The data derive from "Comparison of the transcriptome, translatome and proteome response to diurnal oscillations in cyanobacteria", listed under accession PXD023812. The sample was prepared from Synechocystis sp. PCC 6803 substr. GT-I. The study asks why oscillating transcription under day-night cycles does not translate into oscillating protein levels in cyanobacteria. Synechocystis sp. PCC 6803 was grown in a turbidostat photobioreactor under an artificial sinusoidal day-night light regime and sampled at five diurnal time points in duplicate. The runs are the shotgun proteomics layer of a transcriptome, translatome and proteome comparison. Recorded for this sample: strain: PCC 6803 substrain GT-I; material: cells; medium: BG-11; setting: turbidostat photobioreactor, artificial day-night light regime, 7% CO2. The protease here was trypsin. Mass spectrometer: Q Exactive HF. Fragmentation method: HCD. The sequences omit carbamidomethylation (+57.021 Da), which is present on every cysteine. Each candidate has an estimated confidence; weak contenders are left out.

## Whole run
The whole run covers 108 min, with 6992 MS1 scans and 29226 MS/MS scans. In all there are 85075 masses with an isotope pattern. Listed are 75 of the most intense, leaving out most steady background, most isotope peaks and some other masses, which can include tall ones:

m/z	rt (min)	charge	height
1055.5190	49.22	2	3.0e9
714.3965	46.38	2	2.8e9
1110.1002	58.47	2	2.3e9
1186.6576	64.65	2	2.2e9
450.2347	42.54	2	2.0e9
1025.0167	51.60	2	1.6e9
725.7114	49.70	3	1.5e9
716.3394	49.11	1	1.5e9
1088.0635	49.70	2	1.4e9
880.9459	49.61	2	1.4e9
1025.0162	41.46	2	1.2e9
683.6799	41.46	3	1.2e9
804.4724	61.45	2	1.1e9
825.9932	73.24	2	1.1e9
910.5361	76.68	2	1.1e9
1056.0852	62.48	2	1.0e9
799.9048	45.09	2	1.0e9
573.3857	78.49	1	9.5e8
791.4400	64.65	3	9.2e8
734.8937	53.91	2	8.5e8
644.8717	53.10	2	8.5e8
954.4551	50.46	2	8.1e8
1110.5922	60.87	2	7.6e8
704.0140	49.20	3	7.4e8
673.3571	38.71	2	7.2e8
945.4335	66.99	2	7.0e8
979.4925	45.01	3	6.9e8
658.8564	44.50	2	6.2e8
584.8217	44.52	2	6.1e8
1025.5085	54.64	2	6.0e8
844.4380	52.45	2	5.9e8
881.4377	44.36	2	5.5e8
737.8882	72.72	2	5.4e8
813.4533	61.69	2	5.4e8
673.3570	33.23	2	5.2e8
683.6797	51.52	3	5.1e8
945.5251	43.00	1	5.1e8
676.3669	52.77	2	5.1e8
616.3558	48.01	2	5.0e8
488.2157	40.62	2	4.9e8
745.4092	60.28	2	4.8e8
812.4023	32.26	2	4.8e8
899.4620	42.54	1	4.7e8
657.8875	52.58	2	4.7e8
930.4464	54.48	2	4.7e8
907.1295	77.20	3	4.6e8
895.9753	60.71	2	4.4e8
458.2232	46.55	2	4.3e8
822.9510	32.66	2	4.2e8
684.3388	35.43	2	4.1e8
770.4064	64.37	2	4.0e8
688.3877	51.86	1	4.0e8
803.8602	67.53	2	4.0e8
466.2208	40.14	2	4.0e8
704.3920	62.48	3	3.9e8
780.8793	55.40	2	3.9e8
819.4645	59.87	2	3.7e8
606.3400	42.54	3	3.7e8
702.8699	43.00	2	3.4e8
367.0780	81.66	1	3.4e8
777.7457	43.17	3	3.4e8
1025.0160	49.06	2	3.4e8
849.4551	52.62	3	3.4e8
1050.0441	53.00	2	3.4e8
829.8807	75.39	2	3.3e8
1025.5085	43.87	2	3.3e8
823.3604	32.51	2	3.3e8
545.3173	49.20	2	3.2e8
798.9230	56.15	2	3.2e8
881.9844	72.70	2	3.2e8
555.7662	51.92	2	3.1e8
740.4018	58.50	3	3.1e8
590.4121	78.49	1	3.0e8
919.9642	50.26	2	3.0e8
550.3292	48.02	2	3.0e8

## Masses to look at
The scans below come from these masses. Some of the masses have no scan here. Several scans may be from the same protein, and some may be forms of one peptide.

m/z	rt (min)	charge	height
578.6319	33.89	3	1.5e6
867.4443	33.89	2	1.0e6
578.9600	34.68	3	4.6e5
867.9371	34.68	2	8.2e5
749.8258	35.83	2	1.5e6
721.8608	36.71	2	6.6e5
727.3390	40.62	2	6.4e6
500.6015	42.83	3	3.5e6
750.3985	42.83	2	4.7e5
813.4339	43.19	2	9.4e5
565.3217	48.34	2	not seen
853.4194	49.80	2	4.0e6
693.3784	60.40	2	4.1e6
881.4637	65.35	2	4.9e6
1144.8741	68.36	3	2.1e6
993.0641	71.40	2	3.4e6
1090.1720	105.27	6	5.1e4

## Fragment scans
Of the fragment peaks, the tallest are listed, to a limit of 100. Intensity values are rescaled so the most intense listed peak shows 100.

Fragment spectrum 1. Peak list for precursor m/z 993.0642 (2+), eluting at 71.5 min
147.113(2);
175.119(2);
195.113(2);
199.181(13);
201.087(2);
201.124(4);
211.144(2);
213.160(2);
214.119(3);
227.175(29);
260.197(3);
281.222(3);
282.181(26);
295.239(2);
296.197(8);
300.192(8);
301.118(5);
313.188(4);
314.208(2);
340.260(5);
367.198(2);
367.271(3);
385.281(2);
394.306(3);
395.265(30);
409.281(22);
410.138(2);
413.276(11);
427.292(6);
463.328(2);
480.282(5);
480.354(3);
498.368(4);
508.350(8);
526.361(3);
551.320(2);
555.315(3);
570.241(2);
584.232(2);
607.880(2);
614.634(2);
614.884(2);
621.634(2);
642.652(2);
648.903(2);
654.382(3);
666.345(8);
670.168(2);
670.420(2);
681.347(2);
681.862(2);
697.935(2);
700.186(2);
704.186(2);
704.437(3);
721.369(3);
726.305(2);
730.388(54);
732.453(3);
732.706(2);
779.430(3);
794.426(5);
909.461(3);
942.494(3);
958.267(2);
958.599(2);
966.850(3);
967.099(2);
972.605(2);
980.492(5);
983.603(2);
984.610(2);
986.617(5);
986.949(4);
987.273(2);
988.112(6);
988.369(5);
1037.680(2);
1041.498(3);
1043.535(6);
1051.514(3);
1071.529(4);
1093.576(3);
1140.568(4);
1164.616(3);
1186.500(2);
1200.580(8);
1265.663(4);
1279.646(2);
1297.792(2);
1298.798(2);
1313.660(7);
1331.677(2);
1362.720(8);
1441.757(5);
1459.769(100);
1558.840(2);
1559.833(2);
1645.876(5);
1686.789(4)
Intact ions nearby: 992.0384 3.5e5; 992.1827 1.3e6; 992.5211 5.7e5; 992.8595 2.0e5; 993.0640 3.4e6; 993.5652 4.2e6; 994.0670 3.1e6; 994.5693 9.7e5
Matched peaks: {"y1 +K": 147.11, "y2 +L": 260.20, "y5 +YEE": 681.35, "y6 +L": 794.43, "y7 +D": 909.46, "y8 +A": 980.49, "y9 +I": 1093.58, "y10 +A": 1164.62, "y11 +T": 1265.66, "y12 +P": 1362.72, "y12(2+)": 681.86, "y13 +P": 1459.77, "y13(2+)": 730.39, "y14 +V": 1558.84, "y15 +S": 1645.88, "b2 +LL": 227.18, "b3 +I": 340.26, "b4 +S": 427.29, "b5 +V": 526.36, "y13-18": 1441.76, "b4-18": 409.28, "b5-18": 508.35, "a2": 199.18, "a5": 498.37, "int(PP)": 195.11, "int(IS)": 201.12, "int(ISV-18)": 282.18, "int(LIS-18)": 296.20, "int(ISV)": 300.19, "int(LIS)": 314.21, "int(PPTA)": 367.20, "int(LISV)": 413.28, "int(PPTAI)": 480.28, "int(PPTAIA)": 551.32, "y14 13C": 1559.83}
Rank 1: LLISVPPTAIADLYEELK
Confidence: secure

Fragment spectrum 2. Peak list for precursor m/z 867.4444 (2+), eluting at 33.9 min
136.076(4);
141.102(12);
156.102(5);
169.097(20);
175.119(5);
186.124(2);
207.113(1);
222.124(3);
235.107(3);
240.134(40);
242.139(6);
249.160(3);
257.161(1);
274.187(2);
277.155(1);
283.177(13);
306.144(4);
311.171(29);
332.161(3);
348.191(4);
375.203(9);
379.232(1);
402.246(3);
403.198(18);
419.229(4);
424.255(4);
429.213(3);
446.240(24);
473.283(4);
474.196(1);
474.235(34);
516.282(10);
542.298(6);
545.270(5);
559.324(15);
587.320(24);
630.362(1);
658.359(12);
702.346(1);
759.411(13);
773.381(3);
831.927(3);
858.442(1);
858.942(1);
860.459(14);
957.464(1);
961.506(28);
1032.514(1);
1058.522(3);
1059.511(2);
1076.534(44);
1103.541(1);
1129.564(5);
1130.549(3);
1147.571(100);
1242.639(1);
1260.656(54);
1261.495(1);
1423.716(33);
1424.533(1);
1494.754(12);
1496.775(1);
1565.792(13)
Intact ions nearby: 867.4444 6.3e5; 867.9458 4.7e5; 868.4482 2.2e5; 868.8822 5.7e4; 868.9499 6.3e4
Matched peaks: {"y1 +R": 175.12, "y2 +V": 274.19, "y3 +Q": 402.25, "y4 +A": 473.28, "y7 +TAN": 759.41, "y8 +T": 860.46, "y9 +T": 961.51, "y12 +IAD": 1260.66, "y13 +Y": 1423.72, "y14 +A": 1494.75, "y15 +A": 1565.79, "y16(2+) +P": 831.93, "b2 +AP": 169.10, "b3 +A": 240.13, "b4 +A": 311.17, "b5 +Y": 474.24, "b6 +I": 587.32, "b7 +A": 658.36, "b8 +D": 773.38, "b11 +TTT": 1076.53, "b12 +A": 1147.57, "y2-17": 257.16, "y10-17": 1059.51, "y11-17": 1130.55, "y12-18": 1242.64, "b3-18": 222.12, "b10-18": 957.46, "b11-18": 1058.52, "a2": 141.10, "a4": 283.18, "a5": 446.24, "a6": 559.32, "a7": 630.36, "p-18(2+)": 858.44, "int(AY-28)": 207.11, "int(AY)": 235.11, "int(YI-28)": 249.16, "int(YI)": 277.16, "int(AAY)": 306.14, "int(AYI)": 348.19, "int(PAAY)": 403.20, "int(AAYI)": 419.23, "int(PAAYI)": 516.28, "imm Y": 136.08, "p-18(2+) 13C": 858.94}
Rank 1: APAAYIADTTTANAQVR
Confidence: secure

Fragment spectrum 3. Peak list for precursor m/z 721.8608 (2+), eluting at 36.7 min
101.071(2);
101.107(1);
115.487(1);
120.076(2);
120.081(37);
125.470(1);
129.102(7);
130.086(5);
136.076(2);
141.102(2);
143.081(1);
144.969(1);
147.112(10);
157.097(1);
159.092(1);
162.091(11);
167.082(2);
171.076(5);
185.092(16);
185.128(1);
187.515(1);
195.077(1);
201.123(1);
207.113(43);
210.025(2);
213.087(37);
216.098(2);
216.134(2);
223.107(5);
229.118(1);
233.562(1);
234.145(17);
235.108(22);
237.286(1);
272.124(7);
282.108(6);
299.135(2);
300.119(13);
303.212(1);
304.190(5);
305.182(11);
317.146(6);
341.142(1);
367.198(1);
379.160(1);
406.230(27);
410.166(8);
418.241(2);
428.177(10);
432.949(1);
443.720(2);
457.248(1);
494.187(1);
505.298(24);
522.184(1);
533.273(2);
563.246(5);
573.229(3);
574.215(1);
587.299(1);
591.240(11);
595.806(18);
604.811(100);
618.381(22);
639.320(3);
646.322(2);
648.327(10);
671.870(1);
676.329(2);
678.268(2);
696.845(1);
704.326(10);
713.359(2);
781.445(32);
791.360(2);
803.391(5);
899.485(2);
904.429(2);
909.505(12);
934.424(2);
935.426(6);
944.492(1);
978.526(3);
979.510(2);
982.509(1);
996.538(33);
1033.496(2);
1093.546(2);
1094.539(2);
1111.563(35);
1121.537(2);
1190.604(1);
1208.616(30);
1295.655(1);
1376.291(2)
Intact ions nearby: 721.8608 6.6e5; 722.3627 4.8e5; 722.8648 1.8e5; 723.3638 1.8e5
Matched peaks: {"y1 +K": 147.11, "y2 +S": 234.15, "y3 +A": 305.18, "y4 +T": 406.23, "y5 +V": 505.30, "y6 +I": 618.38, "y7 +Y": 781.45, "y8 +Q": 909.51, "y9 +S": 996.54, "y10 +D": 1111.56, "y11 +P": 1208.62, "y11(2+)": 604.81, "y12 +S": 1295.66, "y12(2+)": 648.33, "b2 +FS": 235.11, "y1-18": 129.10, "y1-17": 130.09, "y2-18": 216.13, "y9-18": 978.53, "y9-17": 979.51, "y10-18": 1093.55, "y10-17": 1094.54, "y11-18": 1190.60, "y11-18(2+)": 595.81, "y12-18(2+)": 639.32, "a2": 207.11, "int(SP-28)": 157.10, "int(SP-18)": 167.08, "int(SP)": 185.09, "int(VT)": 201.12, "int(PD)": 213.09, "int(SQ)": 216.10, "int(SPD-18)": 282.11, "int(SPD)": 300.12, "int(SQY)": 379.16, "int(PDSQ)": 428.18, "int(DSQY)": 494.19, "int(PDSQY)": 591.24, "int(PDSQYI)": 704.33, "imm Q": 101.07, "imm K": 101.11, "imm F": 120.08, "imm Y": 136.08}
Rank 1: FSPDSQYIVTASK
Confidence: secure

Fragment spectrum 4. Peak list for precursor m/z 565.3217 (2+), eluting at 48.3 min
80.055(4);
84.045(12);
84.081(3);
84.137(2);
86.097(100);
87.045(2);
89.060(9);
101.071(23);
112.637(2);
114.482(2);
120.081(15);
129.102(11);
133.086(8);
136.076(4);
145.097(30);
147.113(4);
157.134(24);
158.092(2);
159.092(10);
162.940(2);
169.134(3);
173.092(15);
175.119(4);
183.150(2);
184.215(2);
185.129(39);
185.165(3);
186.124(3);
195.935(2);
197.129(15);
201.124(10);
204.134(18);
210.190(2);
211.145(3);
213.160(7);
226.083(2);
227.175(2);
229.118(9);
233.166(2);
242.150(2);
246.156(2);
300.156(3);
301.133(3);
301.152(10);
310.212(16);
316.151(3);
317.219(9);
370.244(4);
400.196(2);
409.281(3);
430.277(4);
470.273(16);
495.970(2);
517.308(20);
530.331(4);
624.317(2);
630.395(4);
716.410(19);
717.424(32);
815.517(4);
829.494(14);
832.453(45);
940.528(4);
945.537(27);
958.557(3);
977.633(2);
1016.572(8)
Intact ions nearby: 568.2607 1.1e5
Matched peaks: {"y1 +K": 147.11, "y2 +G": 204.13, "y3 +L": 317.22, "y5 +NV": 530.33, "y6 +W": 716.41, "y7 +L": 829.49, "b2 +TA": 173.09, "b3 +Q": 301.15, "y1-18": 129.10, "y2-18": 186.12, "y8-17": 940.53, "a2": 145.10, "int(WNV)": 400.20, "imm Q-17": 84.05, "imm K-17": 84.08, "imm L/I": 86.10, "imm Q": 101.07, "imm W": 159.09}
Rank 1: TAQLWNVLGK
Confidence: secure

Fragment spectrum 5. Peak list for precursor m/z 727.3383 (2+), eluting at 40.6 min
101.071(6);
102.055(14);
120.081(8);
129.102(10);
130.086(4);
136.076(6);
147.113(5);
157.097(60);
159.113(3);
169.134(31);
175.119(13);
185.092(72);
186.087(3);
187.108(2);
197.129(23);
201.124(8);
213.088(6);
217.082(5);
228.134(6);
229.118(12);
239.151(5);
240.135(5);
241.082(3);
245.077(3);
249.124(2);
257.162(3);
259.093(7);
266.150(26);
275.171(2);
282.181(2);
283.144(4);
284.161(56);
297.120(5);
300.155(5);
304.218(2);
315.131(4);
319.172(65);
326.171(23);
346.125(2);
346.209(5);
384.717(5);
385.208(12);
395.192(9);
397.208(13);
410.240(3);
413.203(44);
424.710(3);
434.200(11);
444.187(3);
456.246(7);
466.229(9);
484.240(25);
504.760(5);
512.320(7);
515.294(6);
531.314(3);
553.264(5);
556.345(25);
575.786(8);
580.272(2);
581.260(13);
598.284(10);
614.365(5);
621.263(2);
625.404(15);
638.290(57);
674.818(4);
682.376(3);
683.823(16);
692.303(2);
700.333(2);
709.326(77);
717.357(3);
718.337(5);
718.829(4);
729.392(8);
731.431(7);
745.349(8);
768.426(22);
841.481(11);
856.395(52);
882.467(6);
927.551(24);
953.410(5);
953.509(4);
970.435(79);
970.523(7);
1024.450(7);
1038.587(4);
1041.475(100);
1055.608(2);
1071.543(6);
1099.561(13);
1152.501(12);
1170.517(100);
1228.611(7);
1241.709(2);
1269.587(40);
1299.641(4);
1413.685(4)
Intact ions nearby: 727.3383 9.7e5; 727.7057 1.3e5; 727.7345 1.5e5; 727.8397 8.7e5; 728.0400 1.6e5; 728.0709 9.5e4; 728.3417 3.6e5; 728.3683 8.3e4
Matched peaks: {"y1 +R": 175.12, "y3 +GS": 319.17, "y4 +D": 434.20, "y6 +GF": 638.29, "y7 +A": 709.33, "y8 +F": 856.40, "y9 +N": 970.44, "y10 +A": 1041.48, "y11 +E": 1170.52, "y12 +V": 1269.59, "y13(2+) +P": 683.82, "b2 +SP": 185.09, "b3 +V": 284.16, "b4 +E": 413.20, "b5 +A": 484.24, "b6 +N": 598.28, "b7 +F": 745.35, "y6-17": 621.26, "y7-17": 692.30, "y9-17": 953.41, "y10-17": 1024.45, "y11-18": 1152.50, "y13-18(2+)": 674.82, "b3-18": 266.15, "b4-18": 395.19, "b5-18": 466.23, "b6-18": 580.27, "a2": 157.10, "a4": 385.21, "a5": 456.25, "a7": 717.36, "p-18(2+)": 718.34, "p-17(2+)": 718.83, "int(PV-28)": 169.13, "int(AN)": 186.09, "int(PV)": 197.13, "int(VE-28)": 201.12, "int(VE)": 229.12, "int(EAN-18)": 297.12, "int(VEA)": 300.16, "int(EAN)": 315.13, "int(PVE)": 326.17, "int(PVEA)": 397.21, "imm E": 102.06, "imm F": 120.08}
Rank 1: SPVEANFAGFDGSR
Confidence: secure

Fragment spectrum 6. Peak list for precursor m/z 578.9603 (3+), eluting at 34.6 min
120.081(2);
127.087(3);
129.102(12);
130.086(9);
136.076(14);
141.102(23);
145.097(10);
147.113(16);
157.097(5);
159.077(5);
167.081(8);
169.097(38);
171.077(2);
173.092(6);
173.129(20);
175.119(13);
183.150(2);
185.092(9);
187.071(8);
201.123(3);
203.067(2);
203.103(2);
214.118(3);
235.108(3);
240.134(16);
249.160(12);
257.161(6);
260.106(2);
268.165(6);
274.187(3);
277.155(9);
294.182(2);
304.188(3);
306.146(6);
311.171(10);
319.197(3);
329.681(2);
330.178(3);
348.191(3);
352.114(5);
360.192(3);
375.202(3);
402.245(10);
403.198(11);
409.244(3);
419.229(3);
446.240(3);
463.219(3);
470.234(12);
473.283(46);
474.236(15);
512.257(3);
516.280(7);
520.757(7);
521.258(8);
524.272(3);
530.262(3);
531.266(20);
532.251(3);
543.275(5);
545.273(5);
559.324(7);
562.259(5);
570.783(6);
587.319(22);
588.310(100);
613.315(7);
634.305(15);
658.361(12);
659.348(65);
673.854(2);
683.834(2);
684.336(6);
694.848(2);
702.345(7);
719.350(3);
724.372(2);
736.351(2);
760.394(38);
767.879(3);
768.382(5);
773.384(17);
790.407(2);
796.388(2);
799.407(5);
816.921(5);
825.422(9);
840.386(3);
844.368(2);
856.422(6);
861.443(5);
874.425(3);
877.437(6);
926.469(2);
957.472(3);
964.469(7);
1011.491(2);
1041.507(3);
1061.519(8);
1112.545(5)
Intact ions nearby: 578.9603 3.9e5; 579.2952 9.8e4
Compared with scan 2, this peptide measures about 0.98 Da heavier. The peaks in common include that scan's b5, b6, b7, b8, y1, y2, y3 and y4. Shifted by that mass: scan 2's y7 to 760.39, y8 to 861.44.
Matched peaks: {"y1 +R": 175.12, "y2 +V": 274.19, "y3 +Q": 402.25, "y4 +A": 473.28, "y5 +N[Deamidated]": 588.31, "y6 +A": 659.35, "y6(2+)": 330.18, "y7 +T": 760.39, "y8 +T": 861.44, "b2 +AP": 169.10, "b3 +A": 240.13, "b4 +A": 311.17, "b5 +Y": 474.24, "b6 +I": 587.32, "b7 +A": 658.36, "b8 +D": 773.38, "b9 +T": 874.43, "y2-17": 257.16, "y10-18(2+)": 530.26, "b9-18": 856.42, "b10-18": 957.47, "a2": 141.10, "a5": 446.24, "a6": 559.32, "int(TA-28)": 145.10, "int(AD-28)": 159.08, "int(TA)": 173.09, "int(TT-18)": 185.09, "int(AD)": 187.07, "int(TT)": 203.10, "int(AY)": 235.11, "int(YI-28)": 249.16, "int(YI)": 277.16, "int(AAY)": 306.15, "int(AYI)": 348.19, "int(PAAY)": 403.20, "int(AAYI)": 419.23, "int(YIAD)": 463.22, "int(PAAYI)": 516.28, "imm Y": 136.08}
Rank 1: APAAYIADTTTAN[Deamidated]AQVR
Confidence: secure

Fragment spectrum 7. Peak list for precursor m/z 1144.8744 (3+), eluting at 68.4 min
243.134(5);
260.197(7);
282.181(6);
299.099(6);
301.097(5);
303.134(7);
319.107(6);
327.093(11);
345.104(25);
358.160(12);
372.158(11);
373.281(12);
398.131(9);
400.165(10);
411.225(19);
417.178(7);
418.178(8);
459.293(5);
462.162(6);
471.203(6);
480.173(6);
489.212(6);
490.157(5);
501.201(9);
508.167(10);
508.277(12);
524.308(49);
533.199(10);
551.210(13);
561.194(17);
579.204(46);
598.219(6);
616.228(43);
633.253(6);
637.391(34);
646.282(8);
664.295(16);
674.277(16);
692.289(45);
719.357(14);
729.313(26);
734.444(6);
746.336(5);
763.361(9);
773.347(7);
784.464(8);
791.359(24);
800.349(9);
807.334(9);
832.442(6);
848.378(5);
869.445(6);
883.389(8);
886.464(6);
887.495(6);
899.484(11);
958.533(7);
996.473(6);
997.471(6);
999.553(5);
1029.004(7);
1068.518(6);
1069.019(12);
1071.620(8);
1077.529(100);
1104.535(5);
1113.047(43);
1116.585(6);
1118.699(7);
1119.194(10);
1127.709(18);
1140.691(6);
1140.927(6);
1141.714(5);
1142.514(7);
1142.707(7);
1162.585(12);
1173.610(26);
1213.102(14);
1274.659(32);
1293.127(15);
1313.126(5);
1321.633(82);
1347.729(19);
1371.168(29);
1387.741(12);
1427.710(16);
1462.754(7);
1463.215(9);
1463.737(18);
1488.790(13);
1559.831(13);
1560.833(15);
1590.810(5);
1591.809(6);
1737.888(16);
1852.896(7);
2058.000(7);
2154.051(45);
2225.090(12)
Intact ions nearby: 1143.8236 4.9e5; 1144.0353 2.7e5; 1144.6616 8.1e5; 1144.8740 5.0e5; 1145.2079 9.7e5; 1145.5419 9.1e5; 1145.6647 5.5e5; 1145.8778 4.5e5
Matched peaks: {"y2 +LK": 260.20, "y3 +L": 373.28, "y7": 887.50, "y8 +A": 958.53, "y9 +L": 1071.62, "y11 +FE": 1347.73, "y12 +D": 1462.75, "y13 +Q": 1590.81, "y14 +F": 1737.89, "y14(2+)": 869.45, "y15 +D": 1852.90, "y17(2+) +GF": 1029.00, "y18 +P": 2154.05, "y18(2+)": 1077.53, "y19 +A": 2225.09, "y19(2+)": 1113.05, "y20(2+) +V": 1162.59, "y21(2+) +T": 1213.10, "y22(2+) +C": 1293.13, "y23(2+) +G": 1321.63, "y24(2+) +V": 1371.17, "y25(2+) +L": 1427.71, "y26(2+) +A": 1463.22, "b4": 345.10, "b5 +Y": 508.17, "b6 +A": 579.20, "b7 +L": 692.29, "b8 +V": 791.36, "b9 +G": 848.38, "y18-18(2+)": 1068.52, "y18-17(2+)": 1069.02, "y19-17(2+)": 1104.54, "y23-17(2+)": 1313.13, "b4-18": 327.09, "b5-18": 490.16, "b6-18": 561.19, "b7-18": 674.28, "b8-18": 773.35, "a5": 480.17, "a6": 551.21, "a7": 664.30, "a8": 763.36, "int(EL)": 243.13, "int(GCT-18)": 301.10, "int(GCT)": 319.11, "int(EDL)": 358.16, "int(PGFD)": 417.18, "int(VGCT)": 418.18, "y13 13C": 1591.81}
Rank 1: N[Deamidated]GGDYALVGCTVAPGFDFQDFELANREDLLK
Confidence: secure

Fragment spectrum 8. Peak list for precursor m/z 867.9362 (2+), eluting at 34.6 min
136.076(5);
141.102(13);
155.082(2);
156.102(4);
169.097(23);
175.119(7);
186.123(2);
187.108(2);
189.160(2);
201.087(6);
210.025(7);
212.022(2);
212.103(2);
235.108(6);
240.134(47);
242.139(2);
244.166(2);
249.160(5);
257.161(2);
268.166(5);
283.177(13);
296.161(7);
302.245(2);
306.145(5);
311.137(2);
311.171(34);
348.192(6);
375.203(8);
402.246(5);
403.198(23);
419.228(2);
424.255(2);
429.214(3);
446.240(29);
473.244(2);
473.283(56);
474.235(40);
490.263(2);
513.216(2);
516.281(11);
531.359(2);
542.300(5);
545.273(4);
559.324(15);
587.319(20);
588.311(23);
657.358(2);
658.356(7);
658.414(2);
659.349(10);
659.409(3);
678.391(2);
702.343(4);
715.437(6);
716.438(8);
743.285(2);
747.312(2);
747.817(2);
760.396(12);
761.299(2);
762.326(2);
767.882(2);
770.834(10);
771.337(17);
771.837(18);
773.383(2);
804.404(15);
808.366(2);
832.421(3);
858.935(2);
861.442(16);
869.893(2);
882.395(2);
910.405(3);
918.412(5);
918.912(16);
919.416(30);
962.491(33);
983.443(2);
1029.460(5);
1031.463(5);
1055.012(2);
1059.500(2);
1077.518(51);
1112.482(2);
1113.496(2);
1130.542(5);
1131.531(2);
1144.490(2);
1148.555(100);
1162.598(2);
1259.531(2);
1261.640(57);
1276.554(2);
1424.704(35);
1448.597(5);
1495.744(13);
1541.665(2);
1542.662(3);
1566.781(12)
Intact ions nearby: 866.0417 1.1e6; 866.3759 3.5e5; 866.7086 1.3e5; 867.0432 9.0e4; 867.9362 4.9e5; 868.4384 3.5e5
Same neutral mass as scan 6, at another charge and at about the same time. The peaks in common include scan 6's b8, y1, y3, y4, y5, y6, y7 and y8.
Matched peaks: {"y1 +R": 175.12, "y3 +QV": 402.25, "y4 +A": 473.28, "y5 +N[Deamidated]": 588.31, "y6 +A": 659.35, "y7 +T": 760.40, "y8 +T": 861.44, "y9 +T": 962.49, "y10 +D": 1077.52, "y11 +A": 1148.56, "y12 +I": 1261.64, "y13 +Y": 1424.70, "y14 +A": 1495.74, "y15 +A": 1566.78, "y16(2+) +P": 832.42, "b2 +AP": 169.10, "b3 +A": 240.13, "b4 +A": 311.17, "b5 +Y": 474.24, "b6 +I": 587.32, "b7 +A": 658.36, "b8 +D": 773.38, "y2-17": 257.16, "y10-18": 1059.50, "y11-18": 1130.54, "y11-17": 1131.53, "a2": 141.10, "a4": 283.18, "a5": 446.24, "a6": 559.32, "p-18(2+)": 858.94, "int(AY)": 235.11, "int(AAY)": 306.15, "int(AYI)": 348.19, "int(PAAY)": 403.20, "int(AAYI)": 419.23, "int(PAAYI)": 516.28, "imm Y": 136.08}
Rank 1: APAAYIADTTTAN[Deamidated]AQVR
Confidence: secure

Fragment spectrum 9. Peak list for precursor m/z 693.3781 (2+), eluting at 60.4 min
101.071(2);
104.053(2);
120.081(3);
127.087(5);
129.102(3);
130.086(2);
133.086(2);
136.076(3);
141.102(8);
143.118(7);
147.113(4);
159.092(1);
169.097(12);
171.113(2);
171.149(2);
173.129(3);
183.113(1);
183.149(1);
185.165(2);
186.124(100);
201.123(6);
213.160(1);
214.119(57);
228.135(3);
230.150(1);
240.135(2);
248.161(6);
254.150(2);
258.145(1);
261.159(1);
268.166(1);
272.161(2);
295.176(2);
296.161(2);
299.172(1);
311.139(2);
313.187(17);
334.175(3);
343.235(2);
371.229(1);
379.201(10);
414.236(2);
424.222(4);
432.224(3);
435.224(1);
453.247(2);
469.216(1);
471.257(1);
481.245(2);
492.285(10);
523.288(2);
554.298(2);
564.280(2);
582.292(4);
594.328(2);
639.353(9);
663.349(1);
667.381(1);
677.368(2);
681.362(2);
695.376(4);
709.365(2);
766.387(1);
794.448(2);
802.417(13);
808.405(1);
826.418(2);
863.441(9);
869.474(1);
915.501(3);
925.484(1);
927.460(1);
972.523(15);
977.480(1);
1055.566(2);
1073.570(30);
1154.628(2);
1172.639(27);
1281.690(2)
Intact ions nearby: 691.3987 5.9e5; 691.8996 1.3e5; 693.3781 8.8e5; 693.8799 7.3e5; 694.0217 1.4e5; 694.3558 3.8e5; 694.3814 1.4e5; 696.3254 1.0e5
Matched peaks: {"y1 +K": 147.11, "y2 +T": 248.16, "y3 +M": 379.20, "y4 +L": 492.29, "y5 +F": 639.35, "y6 +Y": 802.42, "y7 +I": 915.50, "y8 +G": 972.52, "y9 +T": 1073.57, "y10 +V": 1172.64, "b2 +NV": 214.12, "b3 +V": 313.19, "b4 +T": 414.24, "b5 +G": 471.26, "y1-18": 129.10, "y1-17": 130.09, "y2-18": 230.15, "y9-18": 1055.57, "y10-18": 1154.63, "b3-18": 295.18, "b3-17": 296.16, "b5-18": 453.25, "a2": 186.12, "int(VT-28)": 173.13, "int(VT-18)": 183.11, "int(VT)": 201.12, "int(VTG-18)": 240.14, "int(TGI-18)": 254.15, "int(VTG)": 258.15, "int(FL)": 261.16, "int(TGI)": 272.16, "int(YF)": 311.14, "int(GIY)": 334.18, "int(VTGI)": 371.23, "int(IYF)": 424.22, "int(TGIY)": 435.22, "int(GIYF)": 481.25, "imm M": 104.05, "imm F": 120.08, "imm Y": 136.08}
Rank 1: NVVTGIYFLMTK
Confidence: secure
Probable second peptide in the scan: GIGAGFMQVQLNPGWQFTK (3+, m/z 693.69): b2 171.11, b3 228.14, b4 299.17, y4 523.29, y5 709.37, y6 766.39, y7 863.44, y8 977.48

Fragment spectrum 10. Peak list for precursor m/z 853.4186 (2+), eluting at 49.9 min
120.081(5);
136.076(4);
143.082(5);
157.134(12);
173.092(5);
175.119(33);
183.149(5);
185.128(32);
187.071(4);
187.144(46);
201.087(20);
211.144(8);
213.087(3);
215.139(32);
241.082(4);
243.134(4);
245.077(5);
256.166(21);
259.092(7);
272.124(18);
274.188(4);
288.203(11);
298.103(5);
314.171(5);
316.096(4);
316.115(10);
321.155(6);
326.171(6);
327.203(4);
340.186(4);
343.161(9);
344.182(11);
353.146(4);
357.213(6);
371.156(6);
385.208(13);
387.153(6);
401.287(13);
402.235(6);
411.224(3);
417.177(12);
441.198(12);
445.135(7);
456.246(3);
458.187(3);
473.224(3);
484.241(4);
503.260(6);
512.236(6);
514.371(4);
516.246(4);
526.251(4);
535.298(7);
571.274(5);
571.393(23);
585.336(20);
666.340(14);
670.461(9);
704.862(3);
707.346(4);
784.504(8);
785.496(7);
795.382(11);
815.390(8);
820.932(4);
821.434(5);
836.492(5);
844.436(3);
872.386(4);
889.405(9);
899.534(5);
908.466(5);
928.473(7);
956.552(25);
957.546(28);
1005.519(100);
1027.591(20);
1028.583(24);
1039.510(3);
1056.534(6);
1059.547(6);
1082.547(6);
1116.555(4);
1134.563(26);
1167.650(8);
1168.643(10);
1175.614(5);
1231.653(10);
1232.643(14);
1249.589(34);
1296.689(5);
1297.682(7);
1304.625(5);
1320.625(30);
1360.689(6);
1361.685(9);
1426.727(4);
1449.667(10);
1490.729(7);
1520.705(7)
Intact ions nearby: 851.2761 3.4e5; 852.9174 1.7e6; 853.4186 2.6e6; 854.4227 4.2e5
Matched peaks: {"y1 +R": 175.12, "y2 +V": 274.19, "y4 +NF": 535.30, "y5 +M": 666.34, "y6 +E": 795.38, "y7 +L": 908.47, "y8 +P": 1005.52, "y8(2+)": 503.26, "y9 +E": 1134.56, "y10 +D": 1249.59, "y11 +A": 1320.63, "y12 +E": 1449.67, "y13 +A": 1520.71, "b2 +LA": 185.13, "b3 +A": 256.17, "b4 +E": 385.21, "b5 +A": 456.25, "b6 +D": 571.27, "y9-18": 1116.56, "a2": 157.13, "a4": 357.21, "int(AAE)": 272.12, "int(EAD-18)": 298.10, "int(EAD)": 316.12, "int(EPL)": 340.19, "int(AAEA)": 343.16, "int(AEAD)": 387.15, "imm F": 120.08}
Rank 1: LAAEADEPLEMNFVR picked at isotope +1
Confidence: secure

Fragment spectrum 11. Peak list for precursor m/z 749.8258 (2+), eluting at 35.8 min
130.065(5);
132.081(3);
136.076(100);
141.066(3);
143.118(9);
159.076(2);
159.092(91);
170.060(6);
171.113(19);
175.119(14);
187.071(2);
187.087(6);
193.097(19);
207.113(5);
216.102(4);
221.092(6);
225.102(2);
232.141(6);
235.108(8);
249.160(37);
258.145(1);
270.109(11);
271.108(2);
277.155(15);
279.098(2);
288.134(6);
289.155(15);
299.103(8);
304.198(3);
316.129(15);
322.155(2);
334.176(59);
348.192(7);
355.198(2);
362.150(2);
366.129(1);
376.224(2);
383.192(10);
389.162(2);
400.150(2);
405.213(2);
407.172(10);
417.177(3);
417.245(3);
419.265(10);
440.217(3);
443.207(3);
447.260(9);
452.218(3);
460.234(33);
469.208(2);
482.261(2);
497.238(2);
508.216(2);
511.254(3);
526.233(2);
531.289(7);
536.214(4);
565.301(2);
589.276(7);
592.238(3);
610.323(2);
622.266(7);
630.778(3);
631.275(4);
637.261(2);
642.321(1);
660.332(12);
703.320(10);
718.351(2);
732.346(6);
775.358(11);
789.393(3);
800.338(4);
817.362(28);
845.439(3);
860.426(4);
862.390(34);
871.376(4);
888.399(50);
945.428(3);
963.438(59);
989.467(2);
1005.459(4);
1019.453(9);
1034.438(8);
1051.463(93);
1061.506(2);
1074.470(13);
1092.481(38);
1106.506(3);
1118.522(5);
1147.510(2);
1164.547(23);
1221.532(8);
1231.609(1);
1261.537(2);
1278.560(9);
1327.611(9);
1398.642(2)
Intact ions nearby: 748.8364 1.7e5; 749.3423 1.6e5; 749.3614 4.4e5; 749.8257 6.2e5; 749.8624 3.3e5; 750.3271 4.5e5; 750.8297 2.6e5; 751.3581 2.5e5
Matched peaks: {"y1 +R": 175.12, "y3 +LE": 417.25, "y4 +N": 531.29, "y5 +E": 660.33, "y6 +D": 775.36, "y7 +S": 862.39, "y8 +T": 963.44, "y9 +E": 1092.48, "y10 +W": 1278.56, "b2 +GY": 221.09, "b3 +W": 407.17, "b4 +E": 536.21, "b5 +T": 637.26, "y5-18": 642.32, "y8-18": 945.43, "y9-18": 1074.47, "y10-17": 1261.54, "y10-18(2+)": 630.78, "y10-17(2+)": 631.28, "b3-18": 389.16, "a2": 193.10, "a4": 508.22, "int(WE-28)": 288.13, "int(WE)": 316.13, "int(WET)": 417.18, "imm Y": 136.08, "imm W": 159.09}
Rank 1: GYWETSDENLER
Confidence: secure
Probable second peptide in the scan: VAYIYANNEPMGR (2+, m/z 749.36): b2 171.11, y2 232.14, b3 334.18, b4 447.26, y4 460.23, y5 589.28, b5 610.32, y6 703.32, y7 817.36, y8 888.40, y9 1051.46, y10 1164.55, y11 1327.61, y12 1398.64

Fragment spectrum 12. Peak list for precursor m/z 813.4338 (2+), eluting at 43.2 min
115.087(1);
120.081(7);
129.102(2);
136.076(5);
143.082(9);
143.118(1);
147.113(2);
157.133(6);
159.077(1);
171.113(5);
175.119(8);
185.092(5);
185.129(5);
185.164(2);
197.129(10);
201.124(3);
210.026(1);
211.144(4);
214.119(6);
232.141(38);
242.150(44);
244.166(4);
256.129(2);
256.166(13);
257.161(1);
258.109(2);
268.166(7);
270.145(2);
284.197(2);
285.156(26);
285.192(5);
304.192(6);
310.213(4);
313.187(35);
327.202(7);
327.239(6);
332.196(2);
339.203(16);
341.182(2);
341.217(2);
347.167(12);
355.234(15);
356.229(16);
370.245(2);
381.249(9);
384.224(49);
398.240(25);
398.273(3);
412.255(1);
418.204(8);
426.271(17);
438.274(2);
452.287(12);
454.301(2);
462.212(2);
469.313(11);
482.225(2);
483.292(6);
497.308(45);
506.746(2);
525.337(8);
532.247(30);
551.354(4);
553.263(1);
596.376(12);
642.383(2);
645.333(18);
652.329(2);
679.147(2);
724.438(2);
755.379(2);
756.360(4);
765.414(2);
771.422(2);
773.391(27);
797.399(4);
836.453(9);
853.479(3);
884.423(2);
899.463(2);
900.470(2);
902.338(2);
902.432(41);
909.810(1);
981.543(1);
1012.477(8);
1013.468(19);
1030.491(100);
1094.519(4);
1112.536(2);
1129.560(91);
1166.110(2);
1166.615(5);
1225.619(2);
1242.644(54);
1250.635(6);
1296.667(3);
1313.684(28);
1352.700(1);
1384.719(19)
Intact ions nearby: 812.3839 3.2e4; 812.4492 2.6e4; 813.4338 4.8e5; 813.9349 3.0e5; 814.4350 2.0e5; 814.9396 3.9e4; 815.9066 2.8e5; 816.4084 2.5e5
Matched peaks: {"y1 +R": 175.12, "y2 +G": 232.14, "y3 +D": 347.17, "y4 +A": 418.20, "y5 +N": 532.25, "y6 +I": 645.33, "y7 +Q": 773.39, "y8 +E": 902.43, "y9 +Q": 1030.49, "y10 +V": 1129.56, "y11 +L": 1242.64, "y12 +A": 1313.68, "y13 +A": 1384.72, "b2 +AA": 143.08, "b3 +V": 242.15, "b4 +A": 313.19, "b5 +A": 384.22, "b6 +L": 497.31, "b7 +V": 596.38, "b8 +Q": 724.44, "b9 +E": 853.48, "b10 +Q": 981.54, "y7-18": 755.38, "y7-17": 756.36, "y8-18": 884.42, "y9-18": 1012.48, "y9-17": 1013.47, "y9-18(2+)": 506.75, "y10-17": 1112.54, "y11-17": 1225.62, "y12-17": 1296.67, "b9-17": 836.45, "a2": 115.09, "a4": 285.19, "a5": 356.23, "a6": 469.31, "int(AV-28)": 143.12, "int(AL-28)": 157.13, "int(AV)": 171.11, "int(AL)": 185.13, "int(AAL)": 256.17, "int(QE)": 258.11, "int(ALV)": 284.20, "int(LVQ)": 341.22, "int(VAAL)": 355.23, "int(ALVQ)": 412.26}
Rank 1: AAVAALVQEQINADGR
Confidence: secure

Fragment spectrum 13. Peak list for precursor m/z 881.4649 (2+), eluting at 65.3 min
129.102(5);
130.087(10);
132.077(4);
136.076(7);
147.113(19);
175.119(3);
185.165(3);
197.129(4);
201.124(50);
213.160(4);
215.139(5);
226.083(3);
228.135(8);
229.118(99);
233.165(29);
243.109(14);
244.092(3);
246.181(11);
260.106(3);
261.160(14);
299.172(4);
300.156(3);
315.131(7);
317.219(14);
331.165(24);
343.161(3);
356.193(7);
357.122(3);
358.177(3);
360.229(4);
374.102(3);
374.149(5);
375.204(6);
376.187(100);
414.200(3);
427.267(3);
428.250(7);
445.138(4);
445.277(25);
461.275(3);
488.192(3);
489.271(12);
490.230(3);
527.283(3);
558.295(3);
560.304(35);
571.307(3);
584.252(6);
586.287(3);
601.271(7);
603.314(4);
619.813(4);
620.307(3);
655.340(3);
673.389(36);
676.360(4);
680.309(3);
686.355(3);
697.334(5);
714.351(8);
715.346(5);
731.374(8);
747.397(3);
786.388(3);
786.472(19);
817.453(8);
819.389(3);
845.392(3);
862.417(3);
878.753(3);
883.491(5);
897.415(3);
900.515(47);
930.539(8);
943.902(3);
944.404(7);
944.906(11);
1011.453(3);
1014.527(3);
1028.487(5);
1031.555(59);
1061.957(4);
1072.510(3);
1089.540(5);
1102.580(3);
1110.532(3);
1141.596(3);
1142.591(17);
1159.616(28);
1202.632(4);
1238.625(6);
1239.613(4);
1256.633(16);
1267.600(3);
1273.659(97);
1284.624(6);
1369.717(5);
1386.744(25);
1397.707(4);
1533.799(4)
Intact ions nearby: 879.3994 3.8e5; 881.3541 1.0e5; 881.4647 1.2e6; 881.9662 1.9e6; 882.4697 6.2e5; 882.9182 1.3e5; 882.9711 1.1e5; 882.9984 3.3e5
Matched peaks: {"y1 +K": 147.11, "y2 +V": 246.18, "y3 +A": 317.22, "y4 +Q": 445.28, "y5 +D": 560.30, "y6 +L": 673.39, "y7 +L": 786.47, "y8 +N": 900.52, "y9 +M": 1031.56, "y10 +Q": 1159.62, "y11 +N": 1273.66, "y12 +I": 1386.74, "y13 +F": 1533.80, "b2 +DL": 229.12, "b3 +F": 376.19, "b4 +I": 489.27, "b5 +N": 603.31, "b6 +Q": 731.37, "b7 +M": 862.42, "b9 +NL": 1089.54, "b10 +L": 1202.63, "y1-18": 129.10, "y1-17": 130.09, "y4-18": 427.27, "y4-17": 428.25, "y8-17": 883.49, "y9-17": 1014.53, "y10-18": 1141.60, "y10-17": 1142.59, "y10-18(2+)": 571.31, "y11-17": 1256.63, "y12-17": 1369.72, "b3-18": 358.18, "b5-17": 586.29, "b6-17": 714.35, "b7-17": 845.39, "b9-17": 1072.51, "a2": 201.12, "a4": 461.28, "int(IN)": 228.14, "int(LF-28)": 233.17, "int(NQ)": 243.11, "int(DQ)": 244.09, "int(QM)": 260.11, "int(LF)": 261.16, "int(QAV)": 299.17, "int(DQA)": 315.13, "int(INQ)": 356.19, "int(NQM)": 374.15, "int(FIN)": 375.20, "int(DQAV)": 414.20, "int(NQMN)": 488.19}
Rank 1: DLFINQMNLLDQAVK
Confidence: secure

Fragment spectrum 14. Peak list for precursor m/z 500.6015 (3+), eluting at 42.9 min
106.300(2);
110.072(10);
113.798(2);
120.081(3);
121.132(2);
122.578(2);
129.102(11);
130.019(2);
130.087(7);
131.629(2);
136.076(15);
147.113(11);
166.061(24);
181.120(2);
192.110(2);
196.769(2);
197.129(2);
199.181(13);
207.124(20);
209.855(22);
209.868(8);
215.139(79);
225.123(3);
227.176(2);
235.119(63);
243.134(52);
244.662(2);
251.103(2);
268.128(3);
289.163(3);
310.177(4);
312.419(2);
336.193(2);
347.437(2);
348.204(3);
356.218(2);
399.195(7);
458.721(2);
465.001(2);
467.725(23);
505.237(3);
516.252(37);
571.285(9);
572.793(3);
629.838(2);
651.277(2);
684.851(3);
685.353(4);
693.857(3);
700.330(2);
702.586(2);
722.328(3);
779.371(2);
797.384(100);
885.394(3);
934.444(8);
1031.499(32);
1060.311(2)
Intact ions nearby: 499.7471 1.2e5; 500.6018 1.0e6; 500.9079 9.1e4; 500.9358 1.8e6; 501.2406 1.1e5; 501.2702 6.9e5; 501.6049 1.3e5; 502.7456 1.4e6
Matched peaks: {"y1 +K": 147.11, "y2 +Y": 310.18, "y5 +GGF": 571.29, "y6 +E": 700.33, "y7 +P": 797.38, "y7(2+)": 399.20, "y8 +H": 934.44, "y8(2+)": 467.73, "y9 +P": 1031.50, "y9(2+)": 516.25, "y10(2+) +L": 572.79, "y12(2+) +EL": 693.86, "b2 +LE": 243.13, "b3 +L": 356.22, "y1-18": 129.10, "y1-17": 130.09, "y7-18": 779.37, "y8-18(2+)": 458.72, "y12-18(2+)": 684.85, "b2-18": 225.12, "a2": 215.14, "int(LL-28)": 199.18, "int(PH-28)": 207.12, "int(LL)": 227.18, "int(PH)": 235.12, "int(LPH)": 348.20, "int(PEGGFY)": 651.28, "imm H": 110.07, "imm F": 120.08, "imm Y": 136.08, "y12-18(2+) 13C": 685.35}
Rank 1: LELLPHPEGGFYK
Confidence: secure

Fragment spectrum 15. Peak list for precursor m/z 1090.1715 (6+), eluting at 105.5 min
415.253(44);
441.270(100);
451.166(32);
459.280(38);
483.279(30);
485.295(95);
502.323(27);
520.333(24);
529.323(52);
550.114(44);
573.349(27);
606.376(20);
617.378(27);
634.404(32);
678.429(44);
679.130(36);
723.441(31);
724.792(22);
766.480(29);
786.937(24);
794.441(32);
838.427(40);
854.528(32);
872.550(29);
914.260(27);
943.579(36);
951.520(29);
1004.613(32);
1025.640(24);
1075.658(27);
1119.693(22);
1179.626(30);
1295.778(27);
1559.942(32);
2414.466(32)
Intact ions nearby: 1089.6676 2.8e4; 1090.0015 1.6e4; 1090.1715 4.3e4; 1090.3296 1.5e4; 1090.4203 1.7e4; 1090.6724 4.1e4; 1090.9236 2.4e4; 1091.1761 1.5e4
Matched peaks: none made
Rank 1: no reliable match

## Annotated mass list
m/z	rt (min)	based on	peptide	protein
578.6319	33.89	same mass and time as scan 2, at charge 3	APAAYIADTTTANAQVR	chlH
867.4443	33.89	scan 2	APAAYIADTTTANAQVR	chlH
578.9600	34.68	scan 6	APAAYIADTTTAN[Deamidated]AQVR	chlH
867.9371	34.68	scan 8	APAAYIADTTTAN[Deamidated]AQVR	chlH
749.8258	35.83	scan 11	GYWETSDENLER	chlH
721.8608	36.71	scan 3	FSPDSQYIVTASK	sll0163
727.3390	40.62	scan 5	SPVEANFAGFDGSR	Sll1188 protein (P72845)
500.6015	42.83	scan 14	LELLPHPEGGFYK	Sll1188 protein (P72845)
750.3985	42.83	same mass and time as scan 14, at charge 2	LELLPHPEGGFYK	Sll1188 protein (P72845)
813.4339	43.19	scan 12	AAVAALVQEQINADGR	chlH
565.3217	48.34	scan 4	TAQLWNVLGK	sll0163
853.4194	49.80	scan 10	LAAEADEPLEMNFVR picked at isotope +1	chlH
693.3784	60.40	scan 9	NVVTGIYFLMTK	Sll1188 protein (P72845)
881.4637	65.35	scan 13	DLFINQMNLLDQAVK	chlH
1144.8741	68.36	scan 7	N[Deamidated]GGDYALVGCTVAPGFDFQDFELANREDLLK	Sll1188 protein (P72845)
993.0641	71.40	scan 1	LLISVPPTAIADLYEELK	sll0163
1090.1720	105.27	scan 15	unlabelled	-

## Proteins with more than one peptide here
- Scans 1, 3 and 4: 3 peptides of Uncharacterized WD repeat-containing protein sll0163 (sll0163, Q55563). These scans cover residues 652-669, 1406-1415 and 1432-1444 of its 1693 residues.
- Scans 2, 6, 8, 10, 11, 12 and 13: 5 peptides of magnesium chelatase (chlH, P73020). These scans cover residues 837-852, 1044-1073, 1193-1209 and 1304-1315 of its 1331 residues.
- Scans 5, 7, 9 and 14: 4 peptides of Sll1188 protein (sll1188, P72845). These scans cover residues 12-24, 29-54 and 119-149 of its 164 residues.